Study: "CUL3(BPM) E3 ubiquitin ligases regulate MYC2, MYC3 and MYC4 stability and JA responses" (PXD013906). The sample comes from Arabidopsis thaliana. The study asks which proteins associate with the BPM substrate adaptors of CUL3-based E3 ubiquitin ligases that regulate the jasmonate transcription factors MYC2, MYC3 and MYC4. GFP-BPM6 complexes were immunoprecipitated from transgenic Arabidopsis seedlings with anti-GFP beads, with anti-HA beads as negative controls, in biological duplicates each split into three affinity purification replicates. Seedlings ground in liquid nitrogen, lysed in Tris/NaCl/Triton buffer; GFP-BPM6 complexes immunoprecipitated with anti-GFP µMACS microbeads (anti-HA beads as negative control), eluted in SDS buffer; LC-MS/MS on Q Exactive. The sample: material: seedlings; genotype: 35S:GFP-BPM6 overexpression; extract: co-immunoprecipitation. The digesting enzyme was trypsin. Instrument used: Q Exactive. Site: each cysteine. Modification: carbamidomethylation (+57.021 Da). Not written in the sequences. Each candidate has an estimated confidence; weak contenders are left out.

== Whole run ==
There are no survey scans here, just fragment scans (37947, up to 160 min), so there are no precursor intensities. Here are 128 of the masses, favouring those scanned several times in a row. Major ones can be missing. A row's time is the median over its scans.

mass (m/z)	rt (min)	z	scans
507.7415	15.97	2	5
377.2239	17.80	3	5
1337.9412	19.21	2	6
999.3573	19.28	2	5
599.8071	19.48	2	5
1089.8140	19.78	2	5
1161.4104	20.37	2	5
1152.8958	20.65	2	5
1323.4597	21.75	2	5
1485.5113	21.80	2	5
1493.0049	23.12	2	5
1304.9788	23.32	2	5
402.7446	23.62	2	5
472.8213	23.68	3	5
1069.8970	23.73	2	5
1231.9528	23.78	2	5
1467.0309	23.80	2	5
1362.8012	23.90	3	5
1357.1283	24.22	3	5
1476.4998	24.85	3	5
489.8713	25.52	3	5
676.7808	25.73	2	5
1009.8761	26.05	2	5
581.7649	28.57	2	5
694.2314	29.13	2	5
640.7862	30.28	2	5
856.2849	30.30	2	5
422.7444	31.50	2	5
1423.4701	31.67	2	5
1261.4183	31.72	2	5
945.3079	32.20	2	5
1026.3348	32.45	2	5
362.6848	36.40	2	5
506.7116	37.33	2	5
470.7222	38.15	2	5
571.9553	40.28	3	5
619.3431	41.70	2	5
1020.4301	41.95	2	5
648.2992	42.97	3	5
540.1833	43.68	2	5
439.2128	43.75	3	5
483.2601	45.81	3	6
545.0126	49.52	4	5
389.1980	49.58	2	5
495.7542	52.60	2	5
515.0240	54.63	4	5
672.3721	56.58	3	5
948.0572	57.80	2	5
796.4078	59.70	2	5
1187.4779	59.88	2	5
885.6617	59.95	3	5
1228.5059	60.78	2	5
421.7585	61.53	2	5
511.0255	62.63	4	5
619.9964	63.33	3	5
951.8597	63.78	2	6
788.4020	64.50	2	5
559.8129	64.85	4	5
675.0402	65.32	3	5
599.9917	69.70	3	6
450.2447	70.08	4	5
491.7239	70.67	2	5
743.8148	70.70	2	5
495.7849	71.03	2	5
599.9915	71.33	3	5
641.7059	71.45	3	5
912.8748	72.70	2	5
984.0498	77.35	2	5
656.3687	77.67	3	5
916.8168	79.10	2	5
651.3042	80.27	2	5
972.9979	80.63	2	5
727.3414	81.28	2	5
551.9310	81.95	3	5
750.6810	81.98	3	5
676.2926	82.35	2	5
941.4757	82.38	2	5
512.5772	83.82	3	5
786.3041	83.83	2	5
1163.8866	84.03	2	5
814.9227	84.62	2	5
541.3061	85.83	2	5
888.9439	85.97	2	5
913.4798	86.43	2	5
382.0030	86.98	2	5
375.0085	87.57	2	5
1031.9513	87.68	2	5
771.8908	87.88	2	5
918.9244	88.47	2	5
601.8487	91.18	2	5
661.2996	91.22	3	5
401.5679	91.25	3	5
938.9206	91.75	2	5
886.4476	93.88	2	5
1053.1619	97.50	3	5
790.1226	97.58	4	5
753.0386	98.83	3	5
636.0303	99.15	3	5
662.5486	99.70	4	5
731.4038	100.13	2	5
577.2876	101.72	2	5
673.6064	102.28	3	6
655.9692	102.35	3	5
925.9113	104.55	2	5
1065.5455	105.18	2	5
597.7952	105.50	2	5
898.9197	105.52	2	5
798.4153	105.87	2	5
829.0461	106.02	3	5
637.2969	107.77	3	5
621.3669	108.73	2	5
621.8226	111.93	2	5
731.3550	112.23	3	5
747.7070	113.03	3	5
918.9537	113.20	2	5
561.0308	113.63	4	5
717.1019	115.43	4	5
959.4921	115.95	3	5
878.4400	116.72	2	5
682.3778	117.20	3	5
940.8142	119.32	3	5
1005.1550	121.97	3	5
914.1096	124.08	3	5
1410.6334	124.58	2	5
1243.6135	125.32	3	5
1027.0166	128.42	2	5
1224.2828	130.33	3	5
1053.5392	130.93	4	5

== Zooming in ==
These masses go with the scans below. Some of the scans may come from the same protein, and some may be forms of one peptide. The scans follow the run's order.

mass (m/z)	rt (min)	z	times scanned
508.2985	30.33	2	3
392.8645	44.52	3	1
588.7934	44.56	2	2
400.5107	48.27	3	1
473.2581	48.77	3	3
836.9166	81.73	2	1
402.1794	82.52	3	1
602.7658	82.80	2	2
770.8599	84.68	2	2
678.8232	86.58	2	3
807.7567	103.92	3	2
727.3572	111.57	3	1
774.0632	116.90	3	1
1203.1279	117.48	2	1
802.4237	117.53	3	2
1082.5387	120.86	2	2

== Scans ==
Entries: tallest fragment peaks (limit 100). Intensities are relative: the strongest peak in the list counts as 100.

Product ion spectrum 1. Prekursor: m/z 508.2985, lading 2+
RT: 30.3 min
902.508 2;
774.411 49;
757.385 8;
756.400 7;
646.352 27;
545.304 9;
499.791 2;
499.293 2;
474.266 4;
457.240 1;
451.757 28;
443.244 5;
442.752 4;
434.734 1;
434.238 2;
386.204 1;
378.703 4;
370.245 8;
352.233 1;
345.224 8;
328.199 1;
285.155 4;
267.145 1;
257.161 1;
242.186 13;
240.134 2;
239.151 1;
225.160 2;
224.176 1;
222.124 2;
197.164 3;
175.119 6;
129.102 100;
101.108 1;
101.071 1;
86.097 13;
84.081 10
Peptide: IKQTAEGLR (confident)
Peak annotations:
- 175.119: y1
- 345.224: y3
- 474.266: y4
- 545.304: y5
- 646.352: y6
- 774.411: y7
- 902.508: y8
- 451.757: y8(2+)
- 242.186: b2
- 370.245: b3
- 328.199: y3-NH3
- 457.240: y4-NH3
- 756.400: y7-H2O
- 757.385: y7-NH3
- 378.703: y7-H2O(2+)
- 442.752: y8-H2O(2+)
- 443.244: y8-NH3(2+)
- 224.176: b2-H2O
- 225.160: b2-NH3
- 352.233: b3-H2O
- 499.293: prec-H2O(2+)
- 257.161: KQ internal
- 84.081: imm. K-NH3
- 86.097: imm. L/I
- 101.071: imm. Q
- 101.108: imm. K
- 499.791: prec-H2O(2+) isotope

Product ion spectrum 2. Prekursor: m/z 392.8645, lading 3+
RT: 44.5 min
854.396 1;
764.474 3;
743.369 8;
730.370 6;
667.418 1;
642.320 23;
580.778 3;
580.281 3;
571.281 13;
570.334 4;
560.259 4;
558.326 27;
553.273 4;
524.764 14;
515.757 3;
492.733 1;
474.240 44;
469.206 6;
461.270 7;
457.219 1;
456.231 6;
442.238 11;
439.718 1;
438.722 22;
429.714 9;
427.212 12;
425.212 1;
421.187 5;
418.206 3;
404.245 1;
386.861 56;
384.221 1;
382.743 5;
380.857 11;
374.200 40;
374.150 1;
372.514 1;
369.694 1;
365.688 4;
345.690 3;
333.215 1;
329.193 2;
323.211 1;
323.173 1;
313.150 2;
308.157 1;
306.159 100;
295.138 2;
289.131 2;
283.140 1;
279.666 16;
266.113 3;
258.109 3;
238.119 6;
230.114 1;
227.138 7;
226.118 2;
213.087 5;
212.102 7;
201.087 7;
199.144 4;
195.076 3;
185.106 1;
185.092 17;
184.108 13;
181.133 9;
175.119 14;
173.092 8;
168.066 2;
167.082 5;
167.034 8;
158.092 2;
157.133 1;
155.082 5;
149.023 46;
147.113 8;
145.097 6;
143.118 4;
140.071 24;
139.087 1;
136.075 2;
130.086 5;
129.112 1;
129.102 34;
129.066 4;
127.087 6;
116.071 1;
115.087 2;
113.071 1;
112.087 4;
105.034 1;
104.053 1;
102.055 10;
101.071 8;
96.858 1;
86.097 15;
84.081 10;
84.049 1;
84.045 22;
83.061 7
Peptide: QTAEGLRDMR (confident)
Peak annotations:
- 175.119: y1
- 306.159: y2
- 421.187: y3
- 345.690: y5(2+)
- 374.200: y6(2+)
- 438.722: y7(2+)
- 474.240: y8(2+)
- 524.764: y9(2+)
- 230.114: b2
- 158.092: y1-NH3
- 289.131: y2-NH3
- 560.259: y4-NH3
- 730.370: y6-NH3
- 365.688: y6-NH3(2+)
- 429.714: y7-H2O(2+)
- 515.757: y9-H2O(2+)
- 212.102: b2-H2O
- 213.087: b2-NH3
- 283.140: b3-H2O
- 469.206: b5-H2O
- 369.694: b7-H2O(2+)
- 854.396: b8-NH3
- 427.212: b8-H2O(2+)
- 492.733: b9-H2O(2+)
- 101.071: a1
- 386.861: prec-H2O(3+)
- 145.097: TA-CO internal
- 155.082: TA-H2O internal
- 173.092: TA internal
- 201.087: AE internal
- 258.109: AEG internal
- 442.238: GLRD internal
- 84.045: imm. E-H2O
- 86.097: imm. L/I
- 102.055: imm. E
- 104.053: imm. M
- 112.087: imm. R-NH3

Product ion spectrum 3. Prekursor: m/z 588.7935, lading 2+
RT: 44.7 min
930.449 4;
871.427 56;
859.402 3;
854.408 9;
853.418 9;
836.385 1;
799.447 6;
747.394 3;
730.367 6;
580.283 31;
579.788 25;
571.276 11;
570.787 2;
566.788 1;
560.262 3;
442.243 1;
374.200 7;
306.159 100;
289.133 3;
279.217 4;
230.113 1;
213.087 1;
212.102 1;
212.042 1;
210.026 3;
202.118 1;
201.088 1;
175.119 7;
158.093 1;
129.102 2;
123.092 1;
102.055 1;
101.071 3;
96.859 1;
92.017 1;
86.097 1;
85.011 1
The same neutral mass as scan 2, at another charge and at about the same time. Shared peaks include that scan's b2, y1, y2 and y6(2+).
Peptide: QTAEGLRDMR (fairly confident)
Peak annotations:
- 175.119: y1
- 306.159: y2
- 747.394: y6
- 374.200: y6(2+)
- 230.113: b2
- 871.427: b8
- 158.093: y1-NH3
- 289.133: y2-NH3
- 560.262: y4-NH3
- 730.367: y6-NH3
- 859.402: y7-NH3
- 930.449: y8-NH3
- 212.102: b2-H2O
- 213.087: b2-NH3
- 853.418: b8-H2O
- 854.408: b8-NH3
- 101.071: a1
- 202.118: a2
- 579.788: prec-H2O(2+)
- 580.283: prec-NH3(2+)
- 201.088: AE internal
- 442.243: GLRD internal
- 86.097: imm. L/I
- 102.055: imm. E

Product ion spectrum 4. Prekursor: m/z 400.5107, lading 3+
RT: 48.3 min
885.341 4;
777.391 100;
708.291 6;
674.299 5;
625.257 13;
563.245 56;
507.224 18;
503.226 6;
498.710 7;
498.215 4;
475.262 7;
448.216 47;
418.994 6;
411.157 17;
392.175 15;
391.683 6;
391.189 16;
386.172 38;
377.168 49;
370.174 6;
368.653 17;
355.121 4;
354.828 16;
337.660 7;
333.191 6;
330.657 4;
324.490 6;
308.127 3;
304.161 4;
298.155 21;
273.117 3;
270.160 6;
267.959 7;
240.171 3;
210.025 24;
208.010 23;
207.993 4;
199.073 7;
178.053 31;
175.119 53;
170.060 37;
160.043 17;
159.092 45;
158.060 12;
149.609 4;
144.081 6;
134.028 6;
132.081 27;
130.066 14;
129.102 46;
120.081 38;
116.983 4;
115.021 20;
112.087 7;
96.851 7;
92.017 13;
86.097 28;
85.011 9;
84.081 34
Peptide: unidentified

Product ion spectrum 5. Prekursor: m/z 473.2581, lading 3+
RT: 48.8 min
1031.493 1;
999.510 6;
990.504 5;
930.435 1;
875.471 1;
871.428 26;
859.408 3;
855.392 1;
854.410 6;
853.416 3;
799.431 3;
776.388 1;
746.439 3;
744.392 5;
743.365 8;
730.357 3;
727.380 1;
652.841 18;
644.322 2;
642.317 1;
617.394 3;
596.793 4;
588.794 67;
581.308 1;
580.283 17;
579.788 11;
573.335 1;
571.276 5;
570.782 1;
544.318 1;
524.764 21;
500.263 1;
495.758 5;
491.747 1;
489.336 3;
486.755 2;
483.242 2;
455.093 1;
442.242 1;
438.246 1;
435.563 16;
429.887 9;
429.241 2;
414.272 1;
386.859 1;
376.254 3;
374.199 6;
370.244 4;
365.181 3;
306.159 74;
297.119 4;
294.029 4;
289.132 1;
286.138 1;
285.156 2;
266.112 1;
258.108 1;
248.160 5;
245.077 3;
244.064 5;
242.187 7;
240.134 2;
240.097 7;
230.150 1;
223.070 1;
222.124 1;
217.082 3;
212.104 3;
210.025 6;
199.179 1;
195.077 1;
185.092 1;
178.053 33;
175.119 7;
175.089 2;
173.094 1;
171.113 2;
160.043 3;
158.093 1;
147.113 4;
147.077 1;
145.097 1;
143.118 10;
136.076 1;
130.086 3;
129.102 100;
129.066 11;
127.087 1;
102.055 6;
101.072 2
Relative to scan 3, the neutral mass is about 241.18 Da heavier. The peaks in common include scan 3's y1, y2 and y6(2+).
Peptide: IKQTAEGLRDMR (confident)
Peak annotations:
- 175.119: y1
- 306.159: y2
- 374.199: y6(2+)
- 524.764: y9(2+)
- 588.794: y10(2+)
- 652.841: y11(2+)
- 435.563: y11(3+)
- 242.187: b2
- 370.244: b3
- 158.093: y1-NH3
- 289.132: y2-NH3
- 859.408: y7-NH3
- 1031.493: y9-NH3
- 579.788: y10-H2O(2+)
- 580.283: y10-NH3(2+)
- 644.322: y11-NH3(2+)
- 442.242: GLRD internal
- 101.072: imm. Q
- 102.055: imm. E
Further peaks fit a co-eluting peptide: EQGLDEEQLKTK (3+), giving y1 147.113, y2 248.160, b2 258.108, y3 376.254, y4 489.336, y5 617.394, y6 746.439, y8 990.504

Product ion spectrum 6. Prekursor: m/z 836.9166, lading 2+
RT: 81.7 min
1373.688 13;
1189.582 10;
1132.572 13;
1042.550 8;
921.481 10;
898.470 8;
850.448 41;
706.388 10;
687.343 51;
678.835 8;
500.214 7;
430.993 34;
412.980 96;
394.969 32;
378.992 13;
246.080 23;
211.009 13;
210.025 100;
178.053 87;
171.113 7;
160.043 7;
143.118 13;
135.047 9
Peptide: GIEPSGPNAGSPTFSVR (fairly confident)
Peak annotations:
- 706.388: y6
- 850.448: y8
- 921.481: y9
- 1132.572: y11
- 1189.582: y12
- 1373.688: y14
- 687.343: y14(2+)
- 171.113: b2
- 678.835: y14-NH3(2+)
- 143.118: a2

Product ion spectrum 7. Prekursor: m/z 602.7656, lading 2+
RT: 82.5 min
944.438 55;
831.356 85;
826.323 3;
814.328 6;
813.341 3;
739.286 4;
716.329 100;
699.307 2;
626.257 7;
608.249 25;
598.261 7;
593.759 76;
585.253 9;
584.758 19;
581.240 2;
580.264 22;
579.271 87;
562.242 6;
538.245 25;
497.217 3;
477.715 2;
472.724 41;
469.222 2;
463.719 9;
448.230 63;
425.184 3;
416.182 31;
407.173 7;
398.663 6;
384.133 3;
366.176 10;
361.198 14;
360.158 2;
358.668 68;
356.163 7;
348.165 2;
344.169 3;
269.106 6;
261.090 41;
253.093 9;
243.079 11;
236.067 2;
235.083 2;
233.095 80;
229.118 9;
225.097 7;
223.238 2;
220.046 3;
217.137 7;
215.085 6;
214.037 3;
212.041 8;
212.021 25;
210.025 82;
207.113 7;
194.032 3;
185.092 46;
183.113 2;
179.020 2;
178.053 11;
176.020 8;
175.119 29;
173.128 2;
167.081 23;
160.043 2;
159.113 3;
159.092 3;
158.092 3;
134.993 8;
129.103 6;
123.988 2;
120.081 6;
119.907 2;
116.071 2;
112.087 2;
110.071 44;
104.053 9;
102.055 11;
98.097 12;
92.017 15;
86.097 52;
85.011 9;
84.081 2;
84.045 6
Peptide: EMLDHMSWR (confident)
Peak annotations:
- 175.119: y1
- 361.198: y2
- 448.230: y3
- 579.271: y4
- 716.329: y5
- 358.668: y5(2+)
- 831.356: y6
- 416.182: y6(2+)
- 944.438: y7
- 472.724: y7(2+)
- 538.245: y8(2+)
- 261.090: b2
- 626.257: b5
- 158.092: y1-NH3
- 344.169: y2-NH3
- 562.242: y4-NH3
- 699.307: y5-NH3
- 813.341: y6-H2O
- 814.328: y6-NH3
- 407.173: y6-H2O(2+)
- 463.719: y7-H2O(2+)
- 243.079: b2-H2O
- 356.163: b3-H2O
- 608.249: b5-H2O
- 739.286: b6-H2O
- 826.323: b7-H2O
- 102.055: a1
- 233.095: a2
- 598.261: a5
- 593.759: prec-H2O(2+)
- 225.097: DH-CO internal
- 229.118: LD internal
- 253.093: DH internal
- 269.106: HM internal
- 360.158: MLD internal
- 366.176: LDH internal
- 384.133: DHM internal
- 497.217: MLDH internal
- 84.045: imm. E-H2O
- 86.097: imm. L/I
- 104.053: imm. M
- 110.071: imm. H
- 112.087: imm. R-NH3
- 159.092: imm. W

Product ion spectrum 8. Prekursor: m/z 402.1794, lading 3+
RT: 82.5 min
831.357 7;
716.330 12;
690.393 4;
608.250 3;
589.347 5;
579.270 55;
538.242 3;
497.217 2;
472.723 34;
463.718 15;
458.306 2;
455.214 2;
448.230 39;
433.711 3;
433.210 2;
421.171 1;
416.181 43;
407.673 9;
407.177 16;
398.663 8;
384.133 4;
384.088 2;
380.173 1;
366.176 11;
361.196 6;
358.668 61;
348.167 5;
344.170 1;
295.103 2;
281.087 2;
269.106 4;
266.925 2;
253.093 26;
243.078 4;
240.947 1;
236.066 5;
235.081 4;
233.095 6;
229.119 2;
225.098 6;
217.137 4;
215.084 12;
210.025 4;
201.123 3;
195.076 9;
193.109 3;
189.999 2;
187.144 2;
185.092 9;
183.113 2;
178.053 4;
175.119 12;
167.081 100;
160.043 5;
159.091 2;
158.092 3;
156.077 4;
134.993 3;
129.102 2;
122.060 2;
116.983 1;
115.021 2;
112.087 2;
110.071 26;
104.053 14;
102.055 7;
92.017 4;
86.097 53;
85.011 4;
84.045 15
The same neutral mass as scan 7, in a different charge state and at about the same time. The peaks in common include that scan's y3, y4, y5, y5(2+), y6, y6(2+), y7(2+) and y8(2+).
Peptide: EMLDHMSWR (confident)
Peak annotations:
- 175.119: y1
- 361.196: y2
- 448.230: y3
- 579.270: y4
- 716.330: y5
- 358.668: y5(2+)
- 831.357: y6
- 416.181: y6(2+)
- 472.723: y7(2+)
- 538.242: y8(2+)
- 158.092: y1-NH3
- 344.170: y2-NH3
- 407.177: y6-H2O(2+)
- 463.718: y7-H2O(2+)
- 243.078: b2-H2O
- 608.250: b5-H2O
- 102.055: a1
- 233.095: a2
- 201.123: LD-CO internal
- 225.098: DH-CO internal
- 229.119: LD internal
- 253.093: DH internal
- 269.106: HM internal
- 366.176: LDH internal
- 384.133: DHM internal
- 497.217: MLDH internal
- 84.045: imm. E-H2O
- 86.097: imm. L/I
- 104.053: imm. M
- 110.071: imm. H
- 112.087: imm. R-NH3
- 159.091: imm. W

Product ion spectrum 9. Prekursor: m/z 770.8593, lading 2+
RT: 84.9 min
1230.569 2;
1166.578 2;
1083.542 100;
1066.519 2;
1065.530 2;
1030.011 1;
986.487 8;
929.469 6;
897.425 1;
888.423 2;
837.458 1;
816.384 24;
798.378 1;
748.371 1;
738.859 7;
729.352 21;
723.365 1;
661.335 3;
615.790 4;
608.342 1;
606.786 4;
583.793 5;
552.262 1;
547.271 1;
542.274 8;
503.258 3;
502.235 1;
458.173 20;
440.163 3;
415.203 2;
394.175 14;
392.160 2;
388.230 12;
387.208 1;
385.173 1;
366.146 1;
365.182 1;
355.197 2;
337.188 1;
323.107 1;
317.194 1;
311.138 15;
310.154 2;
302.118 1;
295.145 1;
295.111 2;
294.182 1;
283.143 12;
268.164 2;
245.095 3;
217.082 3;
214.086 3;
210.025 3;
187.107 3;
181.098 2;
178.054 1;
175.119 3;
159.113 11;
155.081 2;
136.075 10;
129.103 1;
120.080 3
Peptide: YFM[+15.9949]PGLSPEDAAAR (confident)
Peak annotations:
- 175.119: y1
- 317.194: y3
- 388.230: y4
- 503.258: y5
- 729.352: y7
- 365.182: y7(2+)
- 816.384: y8
- 929.469: y9
- 986.487: y10
- 1083.542: y11
- 542.274: y11(2+)
- 1230.569: y12
- 615.790: y12(2+)
- 311.138: b2
- 458.173: b3
- 798.378: y8-H2O
- 1065.530: y11-H2O
- 1066.519: y11-NH3
- 1166.578: y12-CH4SO
- 583.793: y12-CH4SO(2+)
- 606.786: y12-H2O(2+)
- 394.175: b3-CH4SO
- 440.163: b3-H2O
- 661.335: b6-CH4SO
- 748.371: b7-CH4SO
- 283.143: a2
- 738.859: prec-CH4SO(2+)
- 155.081: PG internal
- 245.095: M[+15.9949]P internal
- 268.164: PGL internal
- 295.111: FM[+15.9949] internal
- 302.118: M[+15.9949]PG internal
- 355.197: PGLS internal
- 392.160: FM[+15.9949]P internal
- 415.203: M[+15.9949]PGL internal
- 120.080: imm. F
- 136.075: imm. Y

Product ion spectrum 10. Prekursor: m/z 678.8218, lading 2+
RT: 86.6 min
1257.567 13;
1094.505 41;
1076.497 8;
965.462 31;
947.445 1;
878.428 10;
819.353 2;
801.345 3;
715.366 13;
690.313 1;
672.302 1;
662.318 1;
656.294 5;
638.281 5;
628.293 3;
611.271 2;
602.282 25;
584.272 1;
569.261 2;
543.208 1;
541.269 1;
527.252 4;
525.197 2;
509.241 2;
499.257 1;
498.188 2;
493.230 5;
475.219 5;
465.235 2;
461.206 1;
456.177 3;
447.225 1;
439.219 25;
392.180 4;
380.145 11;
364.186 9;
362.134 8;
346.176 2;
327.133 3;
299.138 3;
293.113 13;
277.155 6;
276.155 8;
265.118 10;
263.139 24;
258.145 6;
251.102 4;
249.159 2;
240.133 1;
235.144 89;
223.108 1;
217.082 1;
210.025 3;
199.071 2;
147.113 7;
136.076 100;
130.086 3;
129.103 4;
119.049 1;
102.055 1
Peptide: VYESYLYYEK (confident)
Peak annotations:
- 147.113: y1
- 276.155: y2
- 439.219: y3
- 602.282: y4
- 715.366: y5
- 878.428: y6
- 965.462: y7
- 1094.505: y8
- 1257.567: y9
- 263.139: b2
- 392.180: b3
- 129.103: y1-H2O
- 130.086: y1-NH3
- 258.145: y2-H2O
- 584.272: y4-H2O
- 947.445: y7-H2O
- 1076.497: y8-H2O
- 461.206: b4-H2O
- 235.144: a2
- 364.186: a3
- 199.071: ES-H2O internal
- 217.082: ES internal
- 223.108: SY-CO internal
- 249.159: YL-CO internal
- 251.102: SY internal
- 265.118: YE-CO internal
- 277.155: YL internal
- 293.113: YE internal
- 299.138: YY-CO internal
- 327.133: YY internal
- 362.134: YES-H2O internal
- 380.145: YES internal
- 456.177: YYE internal
- 493.230: ESYL internal
- 527.252: SYLY internal
- 543.208: YESY internal
- 569.261: LYYE internal
- 102.055: imm. E
- 136.076: imm. Y

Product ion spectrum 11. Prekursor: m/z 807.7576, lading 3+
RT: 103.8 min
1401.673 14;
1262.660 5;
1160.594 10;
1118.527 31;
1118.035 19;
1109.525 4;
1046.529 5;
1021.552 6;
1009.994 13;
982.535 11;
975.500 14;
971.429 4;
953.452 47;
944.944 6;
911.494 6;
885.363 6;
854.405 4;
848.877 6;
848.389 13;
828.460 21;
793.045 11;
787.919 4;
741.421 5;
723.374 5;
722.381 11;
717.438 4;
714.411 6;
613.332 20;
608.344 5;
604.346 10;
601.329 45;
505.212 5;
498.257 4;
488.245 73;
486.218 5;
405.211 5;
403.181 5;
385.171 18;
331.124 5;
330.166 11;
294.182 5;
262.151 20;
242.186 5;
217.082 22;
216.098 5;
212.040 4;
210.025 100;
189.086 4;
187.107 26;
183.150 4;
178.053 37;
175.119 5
Peptide: LKQAYLSQDLTNAM[+15.9949]NILPESR (fairly confident)
Peak annotations:
- 175.119: y1
- 262.151: y2
- 488.245: y4
- 601.329: y5
- 714.411: y6
- 828.460: y7
- 975.500: y8
- 1046.529: y9
- 242.186: b2
- 604.346: b5
- 911.494: y8-CH4SO
- 982.535: y9-CH4SO
- 330.166: DLT internal
- 331.124: SQD internal

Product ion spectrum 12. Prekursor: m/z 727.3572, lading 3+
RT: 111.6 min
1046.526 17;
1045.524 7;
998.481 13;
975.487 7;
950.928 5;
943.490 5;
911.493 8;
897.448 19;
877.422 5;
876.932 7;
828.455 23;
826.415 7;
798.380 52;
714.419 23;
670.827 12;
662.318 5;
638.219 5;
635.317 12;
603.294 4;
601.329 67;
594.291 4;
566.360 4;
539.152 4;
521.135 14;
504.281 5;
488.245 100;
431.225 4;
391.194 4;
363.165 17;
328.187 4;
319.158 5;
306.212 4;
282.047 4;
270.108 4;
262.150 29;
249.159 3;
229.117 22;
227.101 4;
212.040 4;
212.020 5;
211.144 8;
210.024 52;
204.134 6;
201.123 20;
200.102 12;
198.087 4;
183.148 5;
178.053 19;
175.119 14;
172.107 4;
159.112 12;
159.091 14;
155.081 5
Compared with scan 11, the neutral mass is about 241.20 Da lighter. The peaks in common include that scan's y1, y2, y4, y5, y6, y7, y8 and y9.
Peptide: QAYLSQDLTNAM[+15.9949]NILPESR (confident)
Peak annotations:
- 175.119: y1
- 262.150: y2
- 391.194: y3
- 488.245: y4
- 601.329: y5
- 714.419: y6
- 828.455: y7
- 975.487: y8
- 1046.526: y9
- 200.102: b2
- 363.165: b3
- 911.493: y8-CH4SO
- 172.107: a2
- 183.148: LP-CO internal
- 201.123: LS internal
- 211.144: LP internal
- 227.101: PE internal
- 229.117: DL internal

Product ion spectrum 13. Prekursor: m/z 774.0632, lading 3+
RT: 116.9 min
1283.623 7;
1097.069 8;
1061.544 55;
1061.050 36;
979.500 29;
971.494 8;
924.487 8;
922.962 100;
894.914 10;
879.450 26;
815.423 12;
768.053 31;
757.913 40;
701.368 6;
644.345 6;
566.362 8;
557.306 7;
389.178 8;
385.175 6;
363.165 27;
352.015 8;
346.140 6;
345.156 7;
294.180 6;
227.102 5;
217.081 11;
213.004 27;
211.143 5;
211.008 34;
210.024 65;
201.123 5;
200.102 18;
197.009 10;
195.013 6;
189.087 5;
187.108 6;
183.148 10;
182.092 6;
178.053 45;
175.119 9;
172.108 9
Compared with scan 12, this peptide measures about 140.12 Da heavier. The peaks in common include that scan's b2, b3 and y1.
Peptide: QAYLSQDLTNAMNILPESRR (fairly confident)
Peak annotations:
- 175.119: y1
- 644.345: y5
- 701.368: y12(2+)
- 757.913: y13(2+)
- 815.423: y14(2+)
- 879.450: y15(2+)
- 922.962: y16(2+)
- 979.500: y17(2+)
- 1061.050: y18(2+)
- 200.102: b2
- 363.165: b3
- 182.092: b2-H2O
- 345.156: b3-H2O
- 346.140: b3-NH3
- 172.108: a2
- 768.053: prec-H2O(3+)
- 183.148: LP-CO internal
- 189.087: ES-CO internal
- 201.123: LS internal
- 211.143: LP internal
- 217.081: ES internal
- 227.102: PE internal
- 1061.544: y18(2+) isotope

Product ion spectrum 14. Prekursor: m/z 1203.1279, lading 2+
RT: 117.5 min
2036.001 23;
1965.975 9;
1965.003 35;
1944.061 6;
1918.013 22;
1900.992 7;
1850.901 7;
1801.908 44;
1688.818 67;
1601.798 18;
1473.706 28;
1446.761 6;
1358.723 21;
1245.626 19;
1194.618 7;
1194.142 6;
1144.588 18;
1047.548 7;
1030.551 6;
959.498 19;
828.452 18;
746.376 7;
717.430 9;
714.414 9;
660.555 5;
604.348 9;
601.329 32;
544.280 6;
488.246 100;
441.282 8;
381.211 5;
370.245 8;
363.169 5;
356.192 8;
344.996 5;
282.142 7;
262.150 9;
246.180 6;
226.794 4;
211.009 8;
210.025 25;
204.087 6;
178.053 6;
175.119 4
Relative to scan 11, the neutral mass is about 16.01 Da lighter. Shared peaks include scan 11's b5, y1, y2, y4, y5, y6 and y7. Moved by the same mass: that scan's y8 to 959.498.
Peptide: LKQAYLSQDLTNAMNILPESR (confident)
Peak annotations:
- 175.119: y1
- 262.150: y2
- 488.246: y4
- 601.329: y5
- 714.414: y6
- 828.452: y7
- 959.498: y8
- 1144.588: y10
- 1245.626: y11
- 1358.723: y12
- 1601.798: y14
- 1688.818: y15
- 1801.908: y16
- 2036.001: y18
- 370.245: b3
- 441.282: b4
- 604.348: b5
- 717.430: b6
- 1047.548: b9
- 1446.761: b13
- 1918.013: b17
- 1900.992: b17-NH3
- 1194.618: prec-NH3(2+)
- 363.169: QAY internal

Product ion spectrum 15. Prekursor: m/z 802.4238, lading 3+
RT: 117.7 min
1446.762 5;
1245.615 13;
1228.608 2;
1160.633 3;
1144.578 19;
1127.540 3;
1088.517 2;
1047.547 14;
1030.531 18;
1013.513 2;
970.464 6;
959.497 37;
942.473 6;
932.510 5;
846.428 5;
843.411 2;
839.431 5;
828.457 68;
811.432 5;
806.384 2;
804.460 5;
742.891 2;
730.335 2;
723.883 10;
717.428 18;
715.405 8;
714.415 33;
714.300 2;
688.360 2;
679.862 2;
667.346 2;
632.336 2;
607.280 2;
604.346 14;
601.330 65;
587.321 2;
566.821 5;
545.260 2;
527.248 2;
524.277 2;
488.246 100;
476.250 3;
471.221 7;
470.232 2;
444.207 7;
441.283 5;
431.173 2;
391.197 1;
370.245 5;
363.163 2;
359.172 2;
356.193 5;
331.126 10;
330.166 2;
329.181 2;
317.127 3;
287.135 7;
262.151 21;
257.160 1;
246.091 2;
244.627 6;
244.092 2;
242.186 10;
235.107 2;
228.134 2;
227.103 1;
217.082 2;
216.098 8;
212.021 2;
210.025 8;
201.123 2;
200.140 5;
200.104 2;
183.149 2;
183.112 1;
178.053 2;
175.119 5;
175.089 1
Same neutral mass as scan 14, in a different charge state and at about the same time. The peaks in common include that scan's y2, y4, y5, y6, y7, y8, y10 and y11.
Peptide: LKQAYLSQDLTNAMNILPESR (confident)
Peak annotations:
- 175.119: y1
- 262.151: y2
- 391.197: y3
- 488.246: y4
- 244.627: y4(2+)
- 601.330: y5
- 714.415: y6
- 828.457: y7
- 959.497: y8
- 1030.531: y9
- 1144.578: y10
- 1245.615: y11
- 679.862: y12(2+)
- 242.186: b2
- 370.245: b3
- 441.283: b4
- 604.346: b5
- 717.428: b6
- 804.460: b7
- 1047.547: b9
- 524.277: b9(2+)
- 1160.633: b10
- 688.360: b12(2+)
- 1446.762: b13
- 723.883: b13(2+)
- 846.428: b15(2+)
- 470.232: y4-H2O
- 471.221: y4-NH3
- 811.432: y7-NH3
- 942.473: y8-NH3
- 1013.513: y9-NH3
- 1228.608: y11-NH3
- 587.321: b5-NH3
- 183.112: LS-H2O internal
- 200.104: QA internal
- 200.140: NI-CO internal
- 201.123: LS internal
- 216.098: SQ internal
- 217.082: ES internal
- 227.103: PE internal
- 228.134: NI internal
- 235.107: AY internal
- 244.092: QD internal
- 246.091: MN internal
- 257.160: KQ internal
- 287.135: TNA internal
- 317.127: NAM internal
- 329.181: LSQ internal
- 330.166: DLT internal
- 331.126: SQD internal
- 359.172: MNI internal
- 431.173: NAMN internal
- 444.207: LSQD internal
- 476.250: QAYL internal

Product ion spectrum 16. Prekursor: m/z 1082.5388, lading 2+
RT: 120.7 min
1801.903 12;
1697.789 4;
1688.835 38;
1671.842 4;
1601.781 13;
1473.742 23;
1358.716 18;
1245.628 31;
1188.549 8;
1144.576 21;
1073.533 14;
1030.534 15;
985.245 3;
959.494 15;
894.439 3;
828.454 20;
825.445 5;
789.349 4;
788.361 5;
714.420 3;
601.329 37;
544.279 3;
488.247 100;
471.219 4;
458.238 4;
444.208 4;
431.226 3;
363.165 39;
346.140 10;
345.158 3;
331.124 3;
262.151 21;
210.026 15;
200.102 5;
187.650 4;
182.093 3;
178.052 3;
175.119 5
Compared with scan 12, this peptide measures about 15.99 Da lighter. The peaks in common include that scan's b2, b3, y1, y2, y4, y5, y6 and y7. Shifted by that mass: that scan's y8 to 959.494, y9 to 1030.534.
Peptide: QAYLSQDLTNAMNILPESR (confident)
Peak annotations:
- 175.119: y1
- 262.151: y2
- 488.247: y4
- 601.329: y5
- 714.420: y6
- 828.454: y7
- 959.494: y8
- 1030.534: y9
- 1144.576: y10
- 1245.628: y11
- 1358.716: y12
- 1473.742: y13
- 1601.781: y14
- 1688.835: y15
- 1801.903: y16
- 200.102: b2
- 363.165: b3
- 471.219: y4-NH3
- 182.093: b2-H2O
- 345.158: b3-H2O
- 346.140: b3-NH3
- 458.238: b4-H2O
- 788.361: b7-H2O
- 789.349: b7-NH3
- 1188.549: b11-NH3
- 1073.533: prec-H2O(2+)
- 331.124: SQD internal
- 444.208: LSQD internal

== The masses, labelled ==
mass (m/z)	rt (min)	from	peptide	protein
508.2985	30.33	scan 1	IKQTAEGLR	PNSL2
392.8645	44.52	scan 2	QTAEGLRDMR	PNSL2
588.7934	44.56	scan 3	QTAEGLRDMR	PNSL2
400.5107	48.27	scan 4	not assigned	-
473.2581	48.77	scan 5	IKQTAEGLRDMR	PNSL2
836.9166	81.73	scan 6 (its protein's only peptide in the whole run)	GIEPSGPNAGSPTFSVR	FDH (rests on one peptide)
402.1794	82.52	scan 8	EMLDHMSWR	PNSL2
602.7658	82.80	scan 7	EMLDHMSWR	PNSL2
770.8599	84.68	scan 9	YFM[+15.9949]PGLSPEDAAAR	PNSL2
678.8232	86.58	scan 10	VYESYLYYEK	PNSL2
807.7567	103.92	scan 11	LKQAYLSQDLTNAM[+15.9949]NILPESR	PNSL2
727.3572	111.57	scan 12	QAYLSQDLTNAM[+15.9949]NILPESR	PNSL2
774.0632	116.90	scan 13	QAYLSQDLTNAMNILPESRR	PNSL2
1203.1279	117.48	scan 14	LKQAYLSQDLTNAMNILPESR	PNSL2
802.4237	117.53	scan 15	LKQAYLSQDLTNAMNILPESR	PNSL2
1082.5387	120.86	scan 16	QAYLSQDLTNAMNILPESR	PNSL2

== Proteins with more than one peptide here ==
- Scans 1, 2, 3, 5, 7, 8, 9, 10, 11, 12, 13, 14, 15 and 16: 9 peptides of Photosynthetic NDH subunit of lumenal location 2, chloroplastic (PNSL2, Q9XI73). These scans cover residues 79-113, 121-142 and 168-177 of its 190 residues.